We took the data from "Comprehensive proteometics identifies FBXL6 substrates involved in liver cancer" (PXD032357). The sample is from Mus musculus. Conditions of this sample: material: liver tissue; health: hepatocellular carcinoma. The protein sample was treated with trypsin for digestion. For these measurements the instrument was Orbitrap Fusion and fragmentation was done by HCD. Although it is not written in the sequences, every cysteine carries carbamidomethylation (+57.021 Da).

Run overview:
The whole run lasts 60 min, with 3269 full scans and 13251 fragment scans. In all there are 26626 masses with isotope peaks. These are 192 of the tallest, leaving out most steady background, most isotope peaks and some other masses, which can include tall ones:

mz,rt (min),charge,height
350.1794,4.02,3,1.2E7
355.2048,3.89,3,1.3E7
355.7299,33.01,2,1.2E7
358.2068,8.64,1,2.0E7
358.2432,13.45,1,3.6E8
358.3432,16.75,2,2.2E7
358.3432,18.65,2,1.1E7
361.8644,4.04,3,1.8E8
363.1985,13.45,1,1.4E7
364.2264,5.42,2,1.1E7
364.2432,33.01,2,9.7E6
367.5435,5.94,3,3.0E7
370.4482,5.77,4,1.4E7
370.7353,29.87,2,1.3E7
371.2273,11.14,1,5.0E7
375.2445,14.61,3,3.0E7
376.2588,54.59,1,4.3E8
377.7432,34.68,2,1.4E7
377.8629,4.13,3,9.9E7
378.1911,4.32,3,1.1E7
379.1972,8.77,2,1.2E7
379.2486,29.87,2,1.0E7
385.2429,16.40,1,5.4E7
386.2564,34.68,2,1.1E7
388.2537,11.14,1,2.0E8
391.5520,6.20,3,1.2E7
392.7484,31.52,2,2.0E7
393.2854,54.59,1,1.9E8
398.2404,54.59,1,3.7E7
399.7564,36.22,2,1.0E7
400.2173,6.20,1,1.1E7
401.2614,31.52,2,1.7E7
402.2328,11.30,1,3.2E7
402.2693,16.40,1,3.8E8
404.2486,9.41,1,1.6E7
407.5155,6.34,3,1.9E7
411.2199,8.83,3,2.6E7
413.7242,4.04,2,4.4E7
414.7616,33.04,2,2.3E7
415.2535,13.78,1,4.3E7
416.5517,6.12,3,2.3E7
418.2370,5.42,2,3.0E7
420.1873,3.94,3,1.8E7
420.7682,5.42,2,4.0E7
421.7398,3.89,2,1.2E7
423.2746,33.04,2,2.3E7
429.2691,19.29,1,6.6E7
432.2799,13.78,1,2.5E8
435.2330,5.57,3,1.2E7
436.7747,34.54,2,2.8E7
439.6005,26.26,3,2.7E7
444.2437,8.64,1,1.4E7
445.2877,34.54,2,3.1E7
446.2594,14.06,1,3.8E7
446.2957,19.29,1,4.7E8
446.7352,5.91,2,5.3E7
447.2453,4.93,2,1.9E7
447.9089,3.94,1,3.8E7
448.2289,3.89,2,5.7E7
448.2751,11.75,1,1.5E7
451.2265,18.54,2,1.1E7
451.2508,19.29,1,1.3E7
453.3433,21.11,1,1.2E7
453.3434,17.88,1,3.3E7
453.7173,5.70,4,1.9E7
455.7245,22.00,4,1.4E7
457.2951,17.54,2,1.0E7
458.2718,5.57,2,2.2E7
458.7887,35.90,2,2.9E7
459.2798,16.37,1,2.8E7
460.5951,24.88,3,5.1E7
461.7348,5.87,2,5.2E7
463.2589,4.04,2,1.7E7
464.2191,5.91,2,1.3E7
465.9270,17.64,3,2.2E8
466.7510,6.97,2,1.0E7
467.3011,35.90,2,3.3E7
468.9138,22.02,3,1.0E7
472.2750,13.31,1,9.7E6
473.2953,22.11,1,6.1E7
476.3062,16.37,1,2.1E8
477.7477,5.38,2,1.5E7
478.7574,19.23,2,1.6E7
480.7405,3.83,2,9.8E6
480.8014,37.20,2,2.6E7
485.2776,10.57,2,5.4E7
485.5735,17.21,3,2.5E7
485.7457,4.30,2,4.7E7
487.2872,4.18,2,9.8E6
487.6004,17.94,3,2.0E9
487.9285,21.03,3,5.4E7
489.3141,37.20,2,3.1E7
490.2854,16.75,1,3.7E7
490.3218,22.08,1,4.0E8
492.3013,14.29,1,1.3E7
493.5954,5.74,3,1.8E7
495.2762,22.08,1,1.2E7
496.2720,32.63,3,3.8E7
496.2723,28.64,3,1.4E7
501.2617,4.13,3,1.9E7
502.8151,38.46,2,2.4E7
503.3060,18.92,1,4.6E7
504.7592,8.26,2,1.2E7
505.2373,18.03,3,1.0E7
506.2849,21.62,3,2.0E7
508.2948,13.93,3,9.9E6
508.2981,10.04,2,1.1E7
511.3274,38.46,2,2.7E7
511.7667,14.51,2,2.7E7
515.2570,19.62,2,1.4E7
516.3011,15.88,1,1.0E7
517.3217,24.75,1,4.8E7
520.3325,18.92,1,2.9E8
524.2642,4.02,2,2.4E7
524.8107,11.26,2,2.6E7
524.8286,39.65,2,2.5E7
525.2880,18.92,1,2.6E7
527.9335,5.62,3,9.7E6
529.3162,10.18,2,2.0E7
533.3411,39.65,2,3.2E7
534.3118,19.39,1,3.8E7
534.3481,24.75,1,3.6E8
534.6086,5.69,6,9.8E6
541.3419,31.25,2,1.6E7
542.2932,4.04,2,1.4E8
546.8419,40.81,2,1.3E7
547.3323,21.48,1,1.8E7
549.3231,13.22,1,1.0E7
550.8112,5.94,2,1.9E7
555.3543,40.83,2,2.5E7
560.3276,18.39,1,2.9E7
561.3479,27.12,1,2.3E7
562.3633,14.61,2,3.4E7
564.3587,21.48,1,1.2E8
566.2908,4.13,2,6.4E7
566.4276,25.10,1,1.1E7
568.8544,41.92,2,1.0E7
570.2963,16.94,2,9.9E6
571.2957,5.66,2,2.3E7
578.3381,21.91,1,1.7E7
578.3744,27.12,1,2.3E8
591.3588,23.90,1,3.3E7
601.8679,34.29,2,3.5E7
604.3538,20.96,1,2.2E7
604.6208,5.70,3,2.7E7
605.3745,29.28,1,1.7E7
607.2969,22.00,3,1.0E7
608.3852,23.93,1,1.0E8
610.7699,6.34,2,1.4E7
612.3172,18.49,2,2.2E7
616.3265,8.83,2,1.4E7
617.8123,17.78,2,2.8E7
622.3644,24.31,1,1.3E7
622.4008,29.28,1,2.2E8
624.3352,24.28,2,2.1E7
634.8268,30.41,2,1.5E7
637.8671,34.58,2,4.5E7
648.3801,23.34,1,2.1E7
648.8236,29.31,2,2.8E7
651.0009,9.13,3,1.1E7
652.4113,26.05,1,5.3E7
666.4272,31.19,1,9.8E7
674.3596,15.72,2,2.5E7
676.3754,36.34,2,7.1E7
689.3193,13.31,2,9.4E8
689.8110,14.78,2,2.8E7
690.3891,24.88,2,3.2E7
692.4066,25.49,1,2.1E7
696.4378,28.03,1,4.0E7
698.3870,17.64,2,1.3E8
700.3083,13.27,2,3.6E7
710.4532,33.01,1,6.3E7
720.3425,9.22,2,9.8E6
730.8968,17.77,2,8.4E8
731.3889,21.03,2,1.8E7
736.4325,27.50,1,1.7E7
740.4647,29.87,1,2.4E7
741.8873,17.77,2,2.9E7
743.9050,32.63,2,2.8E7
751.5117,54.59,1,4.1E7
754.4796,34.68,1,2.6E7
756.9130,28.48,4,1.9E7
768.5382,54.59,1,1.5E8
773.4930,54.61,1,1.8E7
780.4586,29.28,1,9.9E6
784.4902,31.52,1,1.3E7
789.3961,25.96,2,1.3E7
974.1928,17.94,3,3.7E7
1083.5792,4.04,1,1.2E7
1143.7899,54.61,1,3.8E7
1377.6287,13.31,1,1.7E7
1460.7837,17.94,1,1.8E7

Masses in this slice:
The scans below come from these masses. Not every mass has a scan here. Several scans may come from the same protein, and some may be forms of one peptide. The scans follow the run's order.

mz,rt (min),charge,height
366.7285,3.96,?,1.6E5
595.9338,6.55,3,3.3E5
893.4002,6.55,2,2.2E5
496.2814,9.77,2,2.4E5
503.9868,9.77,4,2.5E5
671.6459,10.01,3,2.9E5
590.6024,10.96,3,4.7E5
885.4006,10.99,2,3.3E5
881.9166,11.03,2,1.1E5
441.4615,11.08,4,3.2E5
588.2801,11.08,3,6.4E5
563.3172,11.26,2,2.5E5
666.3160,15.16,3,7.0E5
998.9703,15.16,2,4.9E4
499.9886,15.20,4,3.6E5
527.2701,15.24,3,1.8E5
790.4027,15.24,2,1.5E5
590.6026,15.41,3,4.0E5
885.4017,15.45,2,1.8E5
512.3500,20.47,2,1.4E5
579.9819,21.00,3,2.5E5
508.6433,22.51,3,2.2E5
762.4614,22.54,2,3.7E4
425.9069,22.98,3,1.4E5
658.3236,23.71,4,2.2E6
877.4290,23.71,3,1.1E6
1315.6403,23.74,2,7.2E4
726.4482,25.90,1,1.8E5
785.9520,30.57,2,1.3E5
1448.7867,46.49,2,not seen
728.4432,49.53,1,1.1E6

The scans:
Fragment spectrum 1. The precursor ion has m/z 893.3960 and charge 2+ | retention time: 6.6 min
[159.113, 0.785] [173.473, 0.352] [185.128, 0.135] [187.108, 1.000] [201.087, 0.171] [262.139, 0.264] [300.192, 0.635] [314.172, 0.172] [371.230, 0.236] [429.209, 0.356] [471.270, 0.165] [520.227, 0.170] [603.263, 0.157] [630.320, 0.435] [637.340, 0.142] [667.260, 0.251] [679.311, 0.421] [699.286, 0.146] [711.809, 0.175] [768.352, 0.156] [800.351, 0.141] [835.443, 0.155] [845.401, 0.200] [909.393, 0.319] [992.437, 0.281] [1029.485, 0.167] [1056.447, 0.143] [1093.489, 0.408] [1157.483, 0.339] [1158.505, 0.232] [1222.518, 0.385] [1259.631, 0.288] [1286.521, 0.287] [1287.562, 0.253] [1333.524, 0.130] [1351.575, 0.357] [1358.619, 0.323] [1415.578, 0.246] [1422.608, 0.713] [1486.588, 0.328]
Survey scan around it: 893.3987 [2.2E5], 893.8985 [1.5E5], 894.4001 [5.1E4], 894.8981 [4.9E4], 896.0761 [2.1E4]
Ion assignments: 159.113 = a2, 185.128 = internal IA, 187.108 = b2, 201.087 = internal AE, 262.139 = y2, 300.192 = b3, 314.172 = internal IAE, 371.230 = b4, 520.227 = y4, 603.263 = y5-CH4SO, 667.260 = y5, 699.286 = y10-H2O 2+, 768.352 = y12-CH4SO 2+, 800.351 = y12 2+, 845.401 = y6-CH4SO, 909.393 = y6, 992.437 = y7-CH4SO, 1056.447 = y7, 1093.489 = y8-CH4SO, 1157.483 = y8, 1286.521 = y9, 1351.575 = y10-CH4SO, 1415.578 = y10, 1422.608 = y11-CH4SO, 1486.588 = y11
Match: SVIAEETM[+15.9949]K[+114.0429]M[+15.9949]EEDK, probability 99%
Protein: Solute carrier organic anion transporter family member 2A1 (Slco2a1, Q9EPT5)

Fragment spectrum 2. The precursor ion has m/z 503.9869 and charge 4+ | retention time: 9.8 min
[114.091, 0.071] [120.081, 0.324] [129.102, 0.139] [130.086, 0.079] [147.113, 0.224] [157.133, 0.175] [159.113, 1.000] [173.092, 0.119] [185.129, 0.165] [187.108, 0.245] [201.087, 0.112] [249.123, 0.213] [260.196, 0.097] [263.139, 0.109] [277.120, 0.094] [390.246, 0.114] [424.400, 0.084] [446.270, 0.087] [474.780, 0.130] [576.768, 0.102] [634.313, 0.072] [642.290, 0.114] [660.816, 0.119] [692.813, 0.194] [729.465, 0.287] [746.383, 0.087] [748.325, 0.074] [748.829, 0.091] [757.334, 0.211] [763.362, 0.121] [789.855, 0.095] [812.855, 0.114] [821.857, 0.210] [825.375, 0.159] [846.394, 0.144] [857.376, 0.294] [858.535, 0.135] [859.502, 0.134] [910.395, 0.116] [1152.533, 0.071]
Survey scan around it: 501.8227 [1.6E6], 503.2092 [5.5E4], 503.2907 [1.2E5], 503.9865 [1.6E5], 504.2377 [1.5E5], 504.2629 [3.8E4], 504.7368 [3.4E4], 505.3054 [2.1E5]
Ion assignments: 157.133 = internal IA-CO, 159.113 = a2, 173.092 = internal AE-CO, 185.129 = internal IA, 187.108 = b2, 201.087 = internal AE, 390.246 = y3, 576.768 = y8 2+, 634.313 = y5, 642.290 = y9 2+, 660.816 = y10-CH4SO 2+, 692.813 = y10 2+, 748.325 = y11-H2O 2+, 748.829 = y11-NH3 2+, 757.334 = y11 2+, 763.362 = y6, 789.855 = y12-CH4SO 2+, 812.855 = y12-H2O 2+, 821.857 = y12 2+, 825.375 = y13-CH4SO 2+, 846.394 = y7-CH4SO, 857.376 = y13 2+, 910.395 = y7, 1152.533 = y8
Match: SVIAEETMK[+114.0429]M[+15.9949]EEDKSR, probability 99%
Protein: Solute carrier organic anion transporter family member 2A1 (Slco2a1, Q9EPT5)

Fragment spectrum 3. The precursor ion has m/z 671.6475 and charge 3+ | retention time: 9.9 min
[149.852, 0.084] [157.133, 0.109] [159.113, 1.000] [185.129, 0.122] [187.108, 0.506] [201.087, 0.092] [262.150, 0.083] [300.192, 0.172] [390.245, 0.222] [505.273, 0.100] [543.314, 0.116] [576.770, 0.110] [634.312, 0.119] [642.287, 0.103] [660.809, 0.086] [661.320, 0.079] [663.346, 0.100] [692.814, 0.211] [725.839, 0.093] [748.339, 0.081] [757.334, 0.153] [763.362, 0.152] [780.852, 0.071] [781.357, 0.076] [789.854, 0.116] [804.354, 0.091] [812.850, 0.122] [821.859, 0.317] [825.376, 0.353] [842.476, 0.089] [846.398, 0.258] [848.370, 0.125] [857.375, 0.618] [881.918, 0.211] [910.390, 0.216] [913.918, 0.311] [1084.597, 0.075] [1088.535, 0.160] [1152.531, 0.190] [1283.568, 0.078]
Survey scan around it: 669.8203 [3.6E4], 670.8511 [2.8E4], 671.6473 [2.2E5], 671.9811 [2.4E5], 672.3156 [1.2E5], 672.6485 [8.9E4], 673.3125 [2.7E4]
The same neutral mass as scan 2, at another charge and at about the same time. The peaks in common include that scan's y7, y8, y8 2+, y9 2+, y10 2+, y11 2+, y12 2+ and y13 2+.
Ion assignments: 157.133 = internal IA-CO, 159.113 = a2, 185.129 = internal IA, 187.108 = b2, 201.087 = internal AE, 262.150 = y2, 300.192 = b3, 390.245 = y3, 505.273 = y4, 576.770 = y8 2+, 634.312 = y5, 642.287 = y9 2+, 660.809 = y10-CH4SO 2+, 692.814 = y10 2+, 757.334 = y11 2+, 763.362 = y6, 789.854 = y12-CH4SO 2+, 812.850 = y12-H2O 2+, 821.859 = y12 2+, 825.376 = y13-CH4SO 2+, 846.398 = y7-CH4SO, 848.370 = y13-H2O 2+, 857.375 = y13 2+, 881.918 = y14-CH4SO 2+, 910.390 = y7, 913.918 = y14 2+, 1088.535 = y8-CH4SO, 1152.531 = y8, 1283.568 = y9
Match: SVIAEETMK[+114.0429]M[+15.9949]EEDKSR, probability 99%
Protein: Solute carrier organic anion transporter family member 2A1 (Slco2a1, Q9EPT5)

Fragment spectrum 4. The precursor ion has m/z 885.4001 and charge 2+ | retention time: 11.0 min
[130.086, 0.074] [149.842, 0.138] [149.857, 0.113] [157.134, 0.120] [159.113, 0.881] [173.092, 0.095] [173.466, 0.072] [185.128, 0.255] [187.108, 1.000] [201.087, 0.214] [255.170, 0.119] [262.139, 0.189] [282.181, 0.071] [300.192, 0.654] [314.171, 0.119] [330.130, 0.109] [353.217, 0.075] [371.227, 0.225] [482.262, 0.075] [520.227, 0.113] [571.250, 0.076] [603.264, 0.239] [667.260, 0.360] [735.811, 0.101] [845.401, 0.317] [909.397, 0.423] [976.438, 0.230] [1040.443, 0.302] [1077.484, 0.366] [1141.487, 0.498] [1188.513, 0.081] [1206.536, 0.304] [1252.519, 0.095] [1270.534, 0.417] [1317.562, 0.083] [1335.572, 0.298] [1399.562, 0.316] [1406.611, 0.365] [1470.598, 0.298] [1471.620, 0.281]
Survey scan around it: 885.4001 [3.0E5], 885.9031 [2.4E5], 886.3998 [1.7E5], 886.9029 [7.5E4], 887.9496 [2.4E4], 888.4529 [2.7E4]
Compared with scan 1, the neutral mass is about 15.99 Da lighter. Recurring here: scan 1's b2, b3, b4, y2, y4, y5 and y6. Shifted by that mass: that scan's y7 to 1040.443, y8 to 1141.487, y9 to 1270.534, y10 to 1399.562, y11 to 1470.598.
Ion assignments: 130.086 = y1-NH3, 157.134 = internal IA-CO, 159.113 = a2, 173.092 = internal AE-CO, 185.128 = internal IA, 187.108 = b2, 201.087 = internal AE, 262.139 = y2, 282.181 = b3-H2O, 300.192 = b3, 314.171 = internal IAE, 330.130 = internal AEE, 353.217 = b4-H2O, 371.227 = b4, 482.262 = b5-H2O, 520.227 = y4, 571.250 = y8 2+, 603.264 = y5-CH4SO, 667.260 = y5, 735.811 = y11 2+, 845.401 = y6-CH4SO, 909.397 = y6, 976.438 = y7-CH4SO, 1040.443 = y7, 1077.484 = y8-CH4SO, 1141.487 = y8, 1206.536 = y9-CH4SO, 1252.519 = y9-H2O, 1270.534 = y9, 1335.572 = y10-CH4SO, 1399.562 = y10, 1406.611 = y11-CH4SO, 1470.598 = y11
Match: SVIAEETMK[+114.0429]M[+15.9949]EEDK, probability 99%
Protein: Solute carrier organic anion transporter family member 2A1 (Slco2a1, Q9EPT5)

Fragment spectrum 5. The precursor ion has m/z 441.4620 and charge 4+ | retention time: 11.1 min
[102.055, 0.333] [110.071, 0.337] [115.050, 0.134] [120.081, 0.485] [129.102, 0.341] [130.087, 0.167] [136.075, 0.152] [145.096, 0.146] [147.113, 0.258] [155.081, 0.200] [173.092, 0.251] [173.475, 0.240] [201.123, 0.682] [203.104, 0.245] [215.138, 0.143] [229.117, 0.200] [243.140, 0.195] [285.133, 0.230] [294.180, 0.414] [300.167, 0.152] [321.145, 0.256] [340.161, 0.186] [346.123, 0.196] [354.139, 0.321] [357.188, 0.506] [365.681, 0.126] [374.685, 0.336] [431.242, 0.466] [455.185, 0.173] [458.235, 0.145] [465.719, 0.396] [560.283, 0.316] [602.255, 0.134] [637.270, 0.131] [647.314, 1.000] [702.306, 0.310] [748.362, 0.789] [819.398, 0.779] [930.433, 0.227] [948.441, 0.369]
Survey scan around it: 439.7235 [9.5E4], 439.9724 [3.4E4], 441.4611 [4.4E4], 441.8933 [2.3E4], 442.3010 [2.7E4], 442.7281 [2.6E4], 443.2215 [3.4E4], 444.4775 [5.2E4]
Ion assignments: 102.055 = imm E, 110.071 = imm H, 120.081 = imm F, 129.102 = y1-H2O, 130.087 = y1-NH3, 145.096 = internal AT-CO, 147.113 = y1, 155.081 = internal AT-H2O, 173.092 = internal AT, 201.123 = internal DL-CO, 229.117 = internal DL, 285.133 = internal HF, 294.180 = y2, 340.161 = b2-NH3, 346.123 = internal TED, 354.139 = internal SEH, 357.188 = b2, 365.681 = y6-H2O 2+, 374.685 = y6 2+, 431.242 = y3, 455.185 = internal TSEH, 458.235 = b3, 465.719 = y8-H2O 2+, 560.283 = y4, 647.314 = y5, 702.306 = b5, 748.362 = y6, 819.398 = y7, 930.433 = y8-H2O, 948.441 = y8
Match: NK[+114.0429]TEDLEATSEHFK, probability 99%
Protein: Vesicle-associated membrane protein 8 (Vamp8, O70404)

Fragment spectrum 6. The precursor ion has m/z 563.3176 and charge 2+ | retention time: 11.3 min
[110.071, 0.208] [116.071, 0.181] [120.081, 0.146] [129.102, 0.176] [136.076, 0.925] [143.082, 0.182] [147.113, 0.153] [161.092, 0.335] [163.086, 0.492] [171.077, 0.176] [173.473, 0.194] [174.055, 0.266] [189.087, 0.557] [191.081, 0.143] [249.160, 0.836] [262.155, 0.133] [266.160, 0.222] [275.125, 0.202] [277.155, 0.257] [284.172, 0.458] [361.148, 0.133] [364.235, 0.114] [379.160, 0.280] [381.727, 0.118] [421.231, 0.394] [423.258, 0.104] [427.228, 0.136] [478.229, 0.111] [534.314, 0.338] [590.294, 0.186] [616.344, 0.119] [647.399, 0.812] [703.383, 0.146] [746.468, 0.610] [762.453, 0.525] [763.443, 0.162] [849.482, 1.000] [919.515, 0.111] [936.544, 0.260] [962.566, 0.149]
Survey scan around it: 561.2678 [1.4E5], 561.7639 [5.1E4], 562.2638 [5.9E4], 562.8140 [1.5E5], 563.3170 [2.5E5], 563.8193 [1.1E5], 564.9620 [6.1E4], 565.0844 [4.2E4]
Ion assignments: 129.102 = y1-H2O, 136.076 = imm Y, 147.113 = y1, 249.160 = a2, 277.155 = b2, 381.727 = y5 2+, 423.258 = y3, 427.228 = internal SPK[+114.0429], 590.294 = internal SPK[+114.0429]Y, 616.344 = internal PK[+114.0429]YI, 703.383 = b5, 762.453 = y5, 849.482 = y6, 962.566 = y7
Match: YLSPK[+114.0429]YIK, probability 99%
Protein: Eukaryotic initiation factor 4A-I (Eif4a1, P60843)

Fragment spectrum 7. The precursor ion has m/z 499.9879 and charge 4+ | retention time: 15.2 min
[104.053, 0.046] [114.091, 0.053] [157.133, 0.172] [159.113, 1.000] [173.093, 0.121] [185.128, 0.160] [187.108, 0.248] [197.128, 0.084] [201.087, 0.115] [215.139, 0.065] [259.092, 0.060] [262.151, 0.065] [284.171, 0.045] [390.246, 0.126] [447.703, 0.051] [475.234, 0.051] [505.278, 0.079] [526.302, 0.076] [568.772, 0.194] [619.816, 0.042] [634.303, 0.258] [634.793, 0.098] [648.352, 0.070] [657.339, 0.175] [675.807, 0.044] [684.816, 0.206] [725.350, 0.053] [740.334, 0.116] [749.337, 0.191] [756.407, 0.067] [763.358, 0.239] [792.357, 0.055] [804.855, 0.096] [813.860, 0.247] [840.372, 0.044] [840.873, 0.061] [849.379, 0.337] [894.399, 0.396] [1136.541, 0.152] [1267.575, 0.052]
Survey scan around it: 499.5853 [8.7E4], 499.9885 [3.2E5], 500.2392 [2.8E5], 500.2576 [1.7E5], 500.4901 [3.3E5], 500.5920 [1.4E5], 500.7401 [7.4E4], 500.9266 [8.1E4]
Compared with scan 2, this peptide measures about 16.00 Da lighter. Shared peaks include scan 2's b2, y3 and y6. Moved by the same mass, divided by the ion's charge: that scan's y7 to 894.399, y8 to 1136.541, y8 2+ to 568.772, y10 2+ to 684.816, y11 2+ to 749.337.
Ion assignments: 104.053 = imm M, 157.133 = internal IA-CO, 159.113 = a2, 173.093 = internal AE-CO, 185.128 = internal IA, 187.108 = b2, 201.087 = internal AE, 259.092 = internal EE, 262.151 = y2, 390.246 = y3, 447.703 = y7 2+, 475.234 = internal TMK[+114.0429], 505.278 = y4, 568.772 = y8 2+, 675.807 = y10-H2O 2+, 684.816 = y10 2+, 740.334 = y11-H2O 2+, 749.337 = y11 2+, 763.358 = y6, 804.855 = y12-H2O 2+, 813.860 = y12 2+, 840.372 = y13-H2O 2+, 840.873 = y13-H2O 2+ 13C, 849.379 = y13 2+, 894.399 = y7, 1136.541 = y8, 1267.575 = y9
Match: SVIAEETMK[+114.0429]MEEDKSR, probability 99%
Protein: Solute carrier organic anion transporter family member 2A1 (Slco2a1, Q9EPT5)

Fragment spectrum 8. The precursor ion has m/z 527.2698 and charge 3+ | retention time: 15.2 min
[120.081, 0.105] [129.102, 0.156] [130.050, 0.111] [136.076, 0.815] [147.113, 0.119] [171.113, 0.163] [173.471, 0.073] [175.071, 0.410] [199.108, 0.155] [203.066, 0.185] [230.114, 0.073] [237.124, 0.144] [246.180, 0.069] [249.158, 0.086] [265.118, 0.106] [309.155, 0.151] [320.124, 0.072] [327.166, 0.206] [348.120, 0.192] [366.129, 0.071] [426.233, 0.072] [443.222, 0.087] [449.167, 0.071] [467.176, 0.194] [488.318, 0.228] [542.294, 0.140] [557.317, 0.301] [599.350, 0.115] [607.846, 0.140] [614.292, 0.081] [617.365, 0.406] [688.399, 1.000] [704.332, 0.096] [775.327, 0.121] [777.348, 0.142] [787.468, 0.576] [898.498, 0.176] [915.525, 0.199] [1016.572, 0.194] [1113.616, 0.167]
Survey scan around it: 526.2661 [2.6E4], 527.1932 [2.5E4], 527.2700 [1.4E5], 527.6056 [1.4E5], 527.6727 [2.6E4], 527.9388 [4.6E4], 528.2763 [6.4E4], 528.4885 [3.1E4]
Ion assignments: 129.102 = y1-H2O, 136.076 = imm Y, 147.113 = y1, 171.113 = internal VA, 175.071 = a2, 199.108 = internal TP, 203.066 = b2, 230.114 = internal TQ, 237.124 = internal YT-CO, 246.180 = y2, 265.118 = internal YT, 309.155 = internal PTQ-H2O, 327.166 = internal PTQ, 348.120 = b3-H2O, 366.129 = b3, 426.233 = internal PTQV, 443.222 = internal AEK[+114.0429], 449.167 = b4-H2O, 467.176 = b4, 488.318 = y3, 542.294 = internal VAEK[+114.0429], 557.317 = y9 2+, 599.350 = y4-H2O, 607.846 = y10 2+, 617.365 = y4, 688.399 = y5, 775.327 = b7-H2O, 787.468 = y6, 898.498 = y7-NH3, 915.525 = y7, 1016.572 = y8, 1113.616 = y9
Match: DSYTPTQVAEK[+114.0429]VK, probability 99%
Protein: Glutamine-dependent NAD(+) synthetase (Nadsyn1, Q711T7)

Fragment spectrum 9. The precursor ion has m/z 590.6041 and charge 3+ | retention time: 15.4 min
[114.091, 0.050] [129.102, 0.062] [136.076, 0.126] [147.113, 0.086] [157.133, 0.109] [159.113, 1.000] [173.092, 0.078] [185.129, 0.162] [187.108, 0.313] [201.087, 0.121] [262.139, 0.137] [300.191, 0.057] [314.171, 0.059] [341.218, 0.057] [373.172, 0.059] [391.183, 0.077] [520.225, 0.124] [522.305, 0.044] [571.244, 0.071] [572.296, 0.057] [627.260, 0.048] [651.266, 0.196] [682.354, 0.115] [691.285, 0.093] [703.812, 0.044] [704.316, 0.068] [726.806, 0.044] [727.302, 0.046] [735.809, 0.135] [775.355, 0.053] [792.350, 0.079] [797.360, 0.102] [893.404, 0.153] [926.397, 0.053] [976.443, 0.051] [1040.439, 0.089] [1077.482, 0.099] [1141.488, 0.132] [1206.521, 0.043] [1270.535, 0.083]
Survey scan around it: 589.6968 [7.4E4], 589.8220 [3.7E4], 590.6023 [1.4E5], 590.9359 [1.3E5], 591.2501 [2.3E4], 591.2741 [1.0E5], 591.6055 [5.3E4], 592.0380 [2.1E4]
The same neutral mass as scan 4, at another charge, but 4 min later. A modification may sit on another residue here, which would move the fragments between the two sites. The peaks in common include that scan's b3, y2, y4, y7, y8, y8 2+, y9 and y11 2+.
Ion assignments: 129.102 = y1-H2O, 147.113 = y1, 157.133 = internal IA-CO, 159.113 = a2, 173.092 = internal AE-CO, 185.129 = internal IA, 187.108 = b2, 201.087 = internal AE, 262.139 = y2, 300.191 = b3, 314.171 = internal IAE, 373.172 = y3-H2O, 391.183 = y3, 520.225 = y4, 571.244 = y8 2+, 627.260 = y9-NH3 2+, 651.266 = y5, 691.285 = y10-H2O 2+, 703.812 = y11-CH4SO 2+, 704.316 = y11-CH4SO 2+ 13C, 726.806 = y11-H2O 2+, 727.302 = y11-NH3 2+, 735.809 = y11 2+, 792.350 = y12 2+, 893.404 = y6, 976.443 = y7-CH4SO, 1040.439 = y7, 1077.482 = y8-CH4SO, 1141.488 = y8, 1270.535 = y9
Match: SVIAEETM[+15.9949]K[+114.0429]MEEDK, probability 99%
Protein: Solute carrier organic anion transporter family member 2A1 (Slco2a1, Q9EPT5)

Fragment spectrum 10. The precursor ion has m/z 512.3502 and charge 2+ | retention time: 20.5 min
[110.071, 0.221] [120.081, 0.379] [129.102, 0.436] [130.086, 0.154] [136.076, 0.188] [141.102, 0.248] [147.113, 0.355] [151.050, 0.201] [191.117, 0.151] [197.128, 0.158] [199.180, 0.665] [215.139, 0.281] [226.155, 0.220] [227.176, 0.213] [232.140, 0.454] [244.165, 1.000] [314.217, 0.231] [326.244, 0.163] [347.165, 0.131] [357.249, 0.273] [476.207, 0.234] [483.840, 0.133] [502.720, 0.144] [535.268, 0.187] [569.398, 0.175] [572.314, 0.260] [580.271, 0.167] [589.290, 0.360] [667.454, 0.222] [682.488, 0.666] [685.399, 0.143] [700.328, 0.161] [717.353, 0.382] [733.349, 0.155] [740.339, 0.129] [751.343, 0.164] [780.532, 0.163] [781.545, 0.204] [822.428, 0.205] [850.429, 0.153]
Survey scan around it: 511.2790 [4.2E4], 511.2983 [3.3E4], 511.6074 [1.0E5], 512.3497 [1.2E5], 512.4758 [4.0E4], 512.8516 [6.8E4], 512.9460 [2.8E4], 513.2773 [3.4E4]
Ion assignments: 129.102 = y1-H2O, 130.086 = y1-NH3, 147.113 = y1, 226.155 = y2-H2O, 244.165 = y2, 314.217 = a2, 326.244 = internal VLL, 357.249 = y3, 569.398 = y5, 667.454 = b5, 682.488 = y6, 780.532 = b6, 781.545 = y7
Match: K[+114.0429]VLLVLPK, probability 99%
Protein: SLIT-ROBO Rho GTPase-activating protein 2 (Srgap2, Q91Z67)

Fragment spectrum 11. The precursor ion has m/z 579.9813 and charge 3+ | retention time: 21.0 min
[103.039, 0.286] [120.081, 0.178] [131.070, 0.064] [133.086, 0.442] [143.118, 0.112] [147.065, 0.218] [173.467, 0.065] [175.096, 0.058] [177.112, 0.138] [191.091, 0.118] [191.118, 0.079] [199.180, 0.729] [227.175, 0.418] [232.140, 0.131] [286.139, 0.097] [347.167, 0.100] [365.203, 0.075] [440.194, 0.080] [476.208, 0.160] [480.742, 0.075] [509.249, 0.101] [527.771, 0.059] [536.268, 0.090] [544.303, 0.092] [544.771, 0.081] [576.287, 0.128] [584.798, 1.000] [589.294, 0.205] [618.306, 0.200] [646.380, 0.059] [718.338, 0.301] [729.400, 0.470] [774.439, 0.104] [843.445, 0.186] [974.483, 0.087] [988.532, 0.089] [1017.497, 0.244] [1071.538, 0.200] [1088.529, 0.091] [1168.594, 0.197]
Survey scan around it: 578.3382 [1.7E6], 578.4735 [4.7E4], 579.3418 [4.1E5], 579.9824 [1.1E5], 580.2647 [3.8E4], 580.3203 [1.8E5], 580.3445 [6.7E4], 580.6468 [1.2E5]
Ion assignments: 199.180 = a2, 227.175 = b2, 365.203 = y5 2+, 440.194 = internal PPMN, 536.268 = y8 2+, 576.287 = y9-NH3 2+, 584.798 = y9 2+, 729.400 = y5, 843.445 = y6, 974.483 = y7, 1071.538 = y8, 1168.594 = y9
Match: ILLTEPPMNPTK[+114.0429]NR, probability 90%
Protein: Actin-related protein 2 (Actr2, P61161)

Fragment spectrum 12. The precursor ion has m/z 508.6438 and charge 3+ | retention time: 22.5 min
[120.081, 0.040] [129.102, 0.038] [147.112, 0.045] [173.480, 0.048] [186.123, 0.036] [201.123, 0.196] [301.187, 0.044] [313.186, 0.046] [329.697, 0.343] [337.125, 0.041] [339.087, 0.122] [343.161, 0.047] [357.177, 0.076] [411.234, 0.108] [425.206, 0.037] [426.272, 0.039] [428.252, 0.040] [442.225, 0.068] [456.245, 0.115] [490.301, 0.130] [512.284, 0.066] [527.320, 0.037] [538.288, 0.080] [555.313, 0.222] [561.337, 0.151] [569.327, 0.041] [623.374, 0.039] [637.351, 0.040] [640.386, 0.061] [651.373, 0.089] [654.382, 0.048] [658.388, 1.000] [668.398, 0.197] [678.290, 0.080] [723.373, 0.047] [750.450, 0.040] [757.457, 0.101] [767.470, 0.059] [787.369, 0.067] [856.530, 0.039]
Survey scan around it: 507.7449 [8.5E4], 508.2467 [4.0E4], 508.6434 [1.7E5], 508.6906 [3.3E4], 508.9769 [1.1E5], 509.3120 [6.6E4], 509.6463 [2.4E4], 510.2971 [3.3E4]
Ion assignments: 129.102 = y1-H2O, 147.112 = y1, 313.186 = internal NVV, 329.697 = y5 2+, 343.161 = internal ENV, 357.177 = b3, 411.234 = internal PAK[+114.0429], 426.272 = internal NVVL, 428.252 = a4, 456.245 = b4, 490.301 = y3, 512.284 = internal PAK[+114.0429]T, 527.320 = a5, 538.288 = b5-NH3, 555.313 = b5, 561.337 = y4, 651.373 = b6-NH3, 658.388 = y5, 668.398 = b6, 757.457 = y6, 767.470 = b7, 856.530 = y7
Match: IENVVLVVPAK[+114.0429]TK, probability 98%
Protein: Xaa-Pro aminopeptidase 1 (Xpnpep1, Q6P1B1)

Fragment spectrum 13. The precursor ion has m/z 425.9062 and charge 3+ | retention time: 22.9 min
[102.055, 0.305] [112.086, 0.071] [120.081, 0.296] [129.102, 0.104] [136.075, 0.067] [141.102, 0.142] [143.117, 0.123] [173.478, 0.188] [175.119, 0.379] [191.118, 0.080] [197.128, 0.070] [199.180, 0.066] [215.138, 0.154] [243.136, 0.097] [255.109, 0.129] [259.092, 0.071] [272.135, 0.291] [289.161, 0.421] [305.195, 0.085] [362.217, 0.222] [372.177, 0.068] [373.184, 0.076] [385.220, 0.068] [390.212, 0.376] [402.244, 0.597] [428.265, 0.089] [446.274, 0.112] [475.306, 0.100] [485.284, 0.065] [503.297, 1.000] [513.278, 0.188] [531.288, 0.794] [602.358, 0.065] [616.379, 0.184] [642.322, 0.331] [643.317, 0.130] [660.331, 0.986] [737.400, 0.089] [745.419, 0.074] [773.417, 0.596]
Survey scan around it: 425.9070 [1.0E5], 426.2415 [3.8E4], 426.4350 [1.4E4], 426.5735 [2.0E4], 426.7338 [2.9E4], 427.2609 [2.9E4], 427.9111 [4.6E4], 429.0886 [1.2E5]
Ion assignments: 102.055 = imm E, 112.086 = imm R-NH3, 120.081 = imm F, 175.119 = y1, 215.138 = internal LE-CO, 243.136 = internal LE, 259.092 = internal EE, 272.135 = y2-NH3, 289.161 = y2, 362.217 = a2, 372.177 = internal LEE, 373.184 = b2-NH3, 385.220 = y3-NH3, 390.212 = b2, 402.244 = y3, 475.306 = a3, 485.284 = b3-H2O, 503.297 = b3, 513.278 = y4-H2O, 531.288 = y4, 616.379 = b4, 642.322 = y5-H2O, 660.331 = y5, 745.419 = b5, 773.417 = y6
Match: K[+114.0429]FILEEINR, probability 99%
Protein: Cytochrome P450 2C70 (Cyp2c70, Q91W64)

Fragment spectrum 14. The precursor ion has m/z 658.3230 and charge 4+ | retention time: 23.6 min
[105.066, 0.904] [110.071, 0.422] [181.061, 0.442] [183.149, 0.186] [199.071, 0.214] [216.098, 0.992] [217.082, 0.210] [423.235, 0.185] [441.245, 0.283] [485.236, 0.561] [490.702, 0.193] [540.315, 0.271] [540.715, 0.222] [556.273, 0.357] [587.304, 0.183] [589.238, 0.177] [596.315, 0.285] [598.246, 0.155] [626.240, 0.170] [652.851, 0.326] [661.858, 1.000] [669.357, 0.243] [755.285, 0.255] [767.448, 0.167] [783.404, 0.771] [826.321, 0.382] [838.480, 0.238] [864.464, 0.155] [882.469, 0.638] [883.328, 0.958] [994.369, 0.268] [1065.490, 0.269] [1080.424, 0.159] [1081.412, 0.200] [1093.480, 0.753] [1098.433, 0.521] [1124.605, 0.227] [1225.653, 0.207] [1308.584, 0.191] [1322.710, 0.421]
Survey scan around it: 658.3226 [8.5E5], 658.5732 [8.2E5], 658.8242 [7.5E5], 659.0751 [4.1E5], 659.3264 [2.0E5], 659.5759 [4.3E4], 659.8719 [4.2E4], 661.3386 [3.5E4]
Ion assignments: 110.071 = imm H, 199.071 = b2-NH3, 216.098 = b2, 217.082 = internal SE, 423.235 = internal PTK[+114.0429]-H2O, 441.245 = internal PTK[+114.0429], 485.236 = y4, 540.315 = internal PTK[+114.0429]V, 540.715 = b10-H2O 2+, 556.273 = y5, 589.238 = b11-H2O 2+, 598.246 = b11 2+, 652.851 = y11-H2O 2+, 661.858 = y11 2+, 669.357 = y6, 783.404 = y7, 864.464 = y8-H2O, 882.469 = y8, 1080.424 = b10-H2O, 1081.412 = b10-NH3, 1098.433 = b10, 1124.605 = y9, 1225.653 = y10, 1322.710 = y11
Match: SQTEEHEEAGPLPTK[+114.0429]VNLAHSEI, probability 99%
Protein: Transmembrane protein 59 (Tmem59, Q9QY73)

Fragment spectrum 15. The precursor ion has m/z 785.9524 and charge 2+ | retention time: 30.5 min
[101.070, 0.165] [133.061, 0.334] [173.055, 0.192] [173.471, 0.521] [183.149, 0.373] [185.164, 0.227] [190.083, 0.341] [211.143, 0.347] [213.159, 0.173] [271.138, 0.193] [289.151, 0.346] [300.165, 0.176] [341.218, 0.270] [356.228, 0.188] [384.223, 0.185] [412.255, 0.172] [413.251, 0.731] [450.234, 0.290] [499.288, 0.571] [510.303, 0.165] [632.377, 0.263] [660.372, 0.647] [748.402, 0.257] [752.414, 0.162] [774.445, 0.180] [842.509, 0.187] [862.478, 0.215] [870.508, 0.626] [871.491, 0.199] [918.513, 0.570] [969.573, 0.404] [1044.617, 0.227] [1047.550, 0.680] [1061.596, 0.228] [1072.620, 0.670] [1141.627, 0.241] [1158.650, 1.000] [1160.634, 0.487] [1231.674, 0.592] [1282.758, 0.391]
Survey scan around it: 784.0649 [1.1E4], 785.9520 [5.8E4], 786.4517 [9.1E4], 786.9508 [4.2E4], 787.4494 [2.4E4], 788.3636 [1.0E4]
Ion assignments: 133.061 = y1, 173.055 = y2-NH3, 190.083 = y2, 271.138 = y3-H2O, 289.151 = y3, 300.165 = b2, 384.223 = y4-H2O, 413.251 = b3, 450.234 = internal PPGPT, 499.288 = y5, 510.303 = b4, 862.478 = b8, 1044.617 = a10, 1061.596 = y11, 1072.620 = b10, 1141.627 = y12-NH3, 1158.650 = y12, 1282.758 = b12
Match: GK[+114.0429]LPPGPTPLPIVGN, probability 99%
Protein: Cytochrome P450 2C70 (Cyp2c70, Q91W64)

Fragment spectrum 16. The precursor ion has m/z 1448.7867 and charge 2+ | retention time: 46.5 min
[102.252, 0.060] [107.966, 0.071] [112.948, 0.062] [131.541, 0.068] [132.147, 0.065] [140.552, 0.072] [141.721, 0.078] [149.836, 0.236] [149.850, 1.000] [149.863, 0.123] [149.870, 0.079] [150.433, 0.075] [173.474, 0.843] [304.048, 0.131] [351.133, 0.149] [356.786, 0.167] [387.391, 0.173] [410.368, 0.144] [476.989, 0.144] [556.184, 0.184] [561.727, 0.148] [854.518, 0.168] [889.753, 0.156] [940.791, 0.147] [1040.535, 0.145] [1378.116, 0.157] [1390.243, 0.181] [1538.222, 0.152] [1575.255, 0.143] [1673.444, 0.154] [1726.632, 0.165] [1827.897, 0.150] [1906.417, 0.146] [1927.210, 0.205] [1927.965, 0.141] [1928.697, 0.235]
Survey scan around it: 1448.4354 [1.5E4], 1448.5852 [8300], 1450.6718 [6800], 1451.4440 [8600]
Ion assignments: -
Match: unassigned

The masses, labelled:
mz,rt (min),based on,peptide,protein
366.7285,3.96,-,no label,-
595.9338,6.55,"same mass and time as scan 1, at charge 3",SVIAEETM[+15.9949]K[+114.0429]M[+15.9949]EEDK,Slco2a1
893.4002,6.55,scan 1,SVIAEETM[+15.9949]K[+114.0429]M[+15.9949]EEDK,Slco2a1
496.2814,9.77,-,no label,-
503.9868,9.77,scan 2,SVIAEETMK[+114.0429]M[+15.9949]EEDKSR,Slco2a1
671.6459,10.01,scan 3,SVIAEETMK[+114.0429]M[+15.9949]EEDKSR,Slco2a1
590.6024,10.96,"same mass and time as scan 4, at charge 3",SVIAEETMK[+114.0429]M[+15.9949]EEDK,Slco2a1
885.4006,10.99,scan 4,SVIAEETMK[+114.0429]M[+15.9949]EEDK,Slco2a1
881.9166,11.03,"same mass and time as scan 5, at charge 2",NK[+114.0429]TEDLEATSEHFK,Vamp8
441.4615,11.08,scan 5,NK[+114.0429]TEDLEATSEHFK,Vamp8
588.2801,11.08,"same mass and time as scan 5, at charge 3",NK[+114.0429]TEDLEATSEHFK,Vamp8
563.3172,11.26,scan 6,YLSPK[+114.0429]YIK,Eif4a1
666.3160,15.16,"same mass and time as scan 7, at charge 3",SVIAEETMK[+114.0429]MEEDKSR,Slco2a1
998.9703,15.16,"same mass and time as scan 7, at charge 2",SVIAEETMK[+114.0429]MEEDKSR,Slco2a1
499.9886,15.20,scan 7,SVIAEETMK[+114.0429]MEEDKSR,Slco2a1
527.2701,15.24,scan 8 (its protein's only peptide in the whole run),DSYTPTQVAEK[+114.0429]VK,Nadsyn1 (rests on one peptide)
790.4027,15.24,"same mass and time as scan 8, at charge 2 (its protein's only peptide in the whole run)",DSYTPTQVAEK[+114.0429]VK,Nadsyn1 (rests on one peptide)
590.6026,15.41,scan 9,SVIAEETM[+15.9949]K[+114.0429]MEEDK,Slco2a1
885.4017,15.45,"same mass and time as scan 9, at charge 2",SVIAEETM[+15.9949]K[+114.0429]MEEDK,Slco2a1
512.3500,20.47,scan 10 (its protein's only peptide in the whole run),K[+114.0429]VLLVLPK,Srgap2 (rests on one peptide)
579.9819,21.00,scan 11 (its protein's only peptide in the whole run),ILLTEPPMNPTK[+114.0429]NR,Actr2 (rests on one peptide)
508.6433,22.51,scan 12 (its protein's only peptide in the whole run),IENVVLVVPAK[+114.0429]TK,Xpnpep1 (rests on one peptide)
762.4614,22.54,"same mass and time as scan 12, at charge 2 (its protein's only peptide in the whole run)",IENVVLVVPAK[+114.0429]TK,Xpnpep1 (rests on one peptide)
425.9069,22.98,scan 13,K[+114.0429]FILEEINR,Cyp2c70
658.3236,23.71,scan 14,SQTEEHEEAGPLPTK[+114.0429]VNLAHSEI,Tmem59
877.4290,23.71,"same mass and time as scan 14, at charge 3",SQTEEHEEAGPLPTK[+114.0429]VNLAHSEI,Tmem59
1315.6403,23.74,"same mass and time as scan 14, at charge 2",SQTEEHEEAGPLPTK[+114.0429]VNLAHSEI,Tmem59
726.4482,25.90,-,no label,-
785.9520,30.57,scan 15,GK[+114.0429]LPPGPTPLPIVGN,Cyp2c70
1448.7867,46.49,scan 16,no label,-
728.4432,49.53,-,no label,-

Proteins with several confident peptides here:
- Scans 1, 2, 3, 4, 7 and 9: 2 peptides of Solute carrier organic anion transporter family member 2A1 (Slco2a1, Q9EPT5). These scans cover residues 289-304 of its 643 residues.
- Scans 13 and 15: 2 peptides of Cytochrome P450 2C70 (Cyp2c70, Q91W64). These scans cover residues 27-41 and 241-249 of its 489 residues.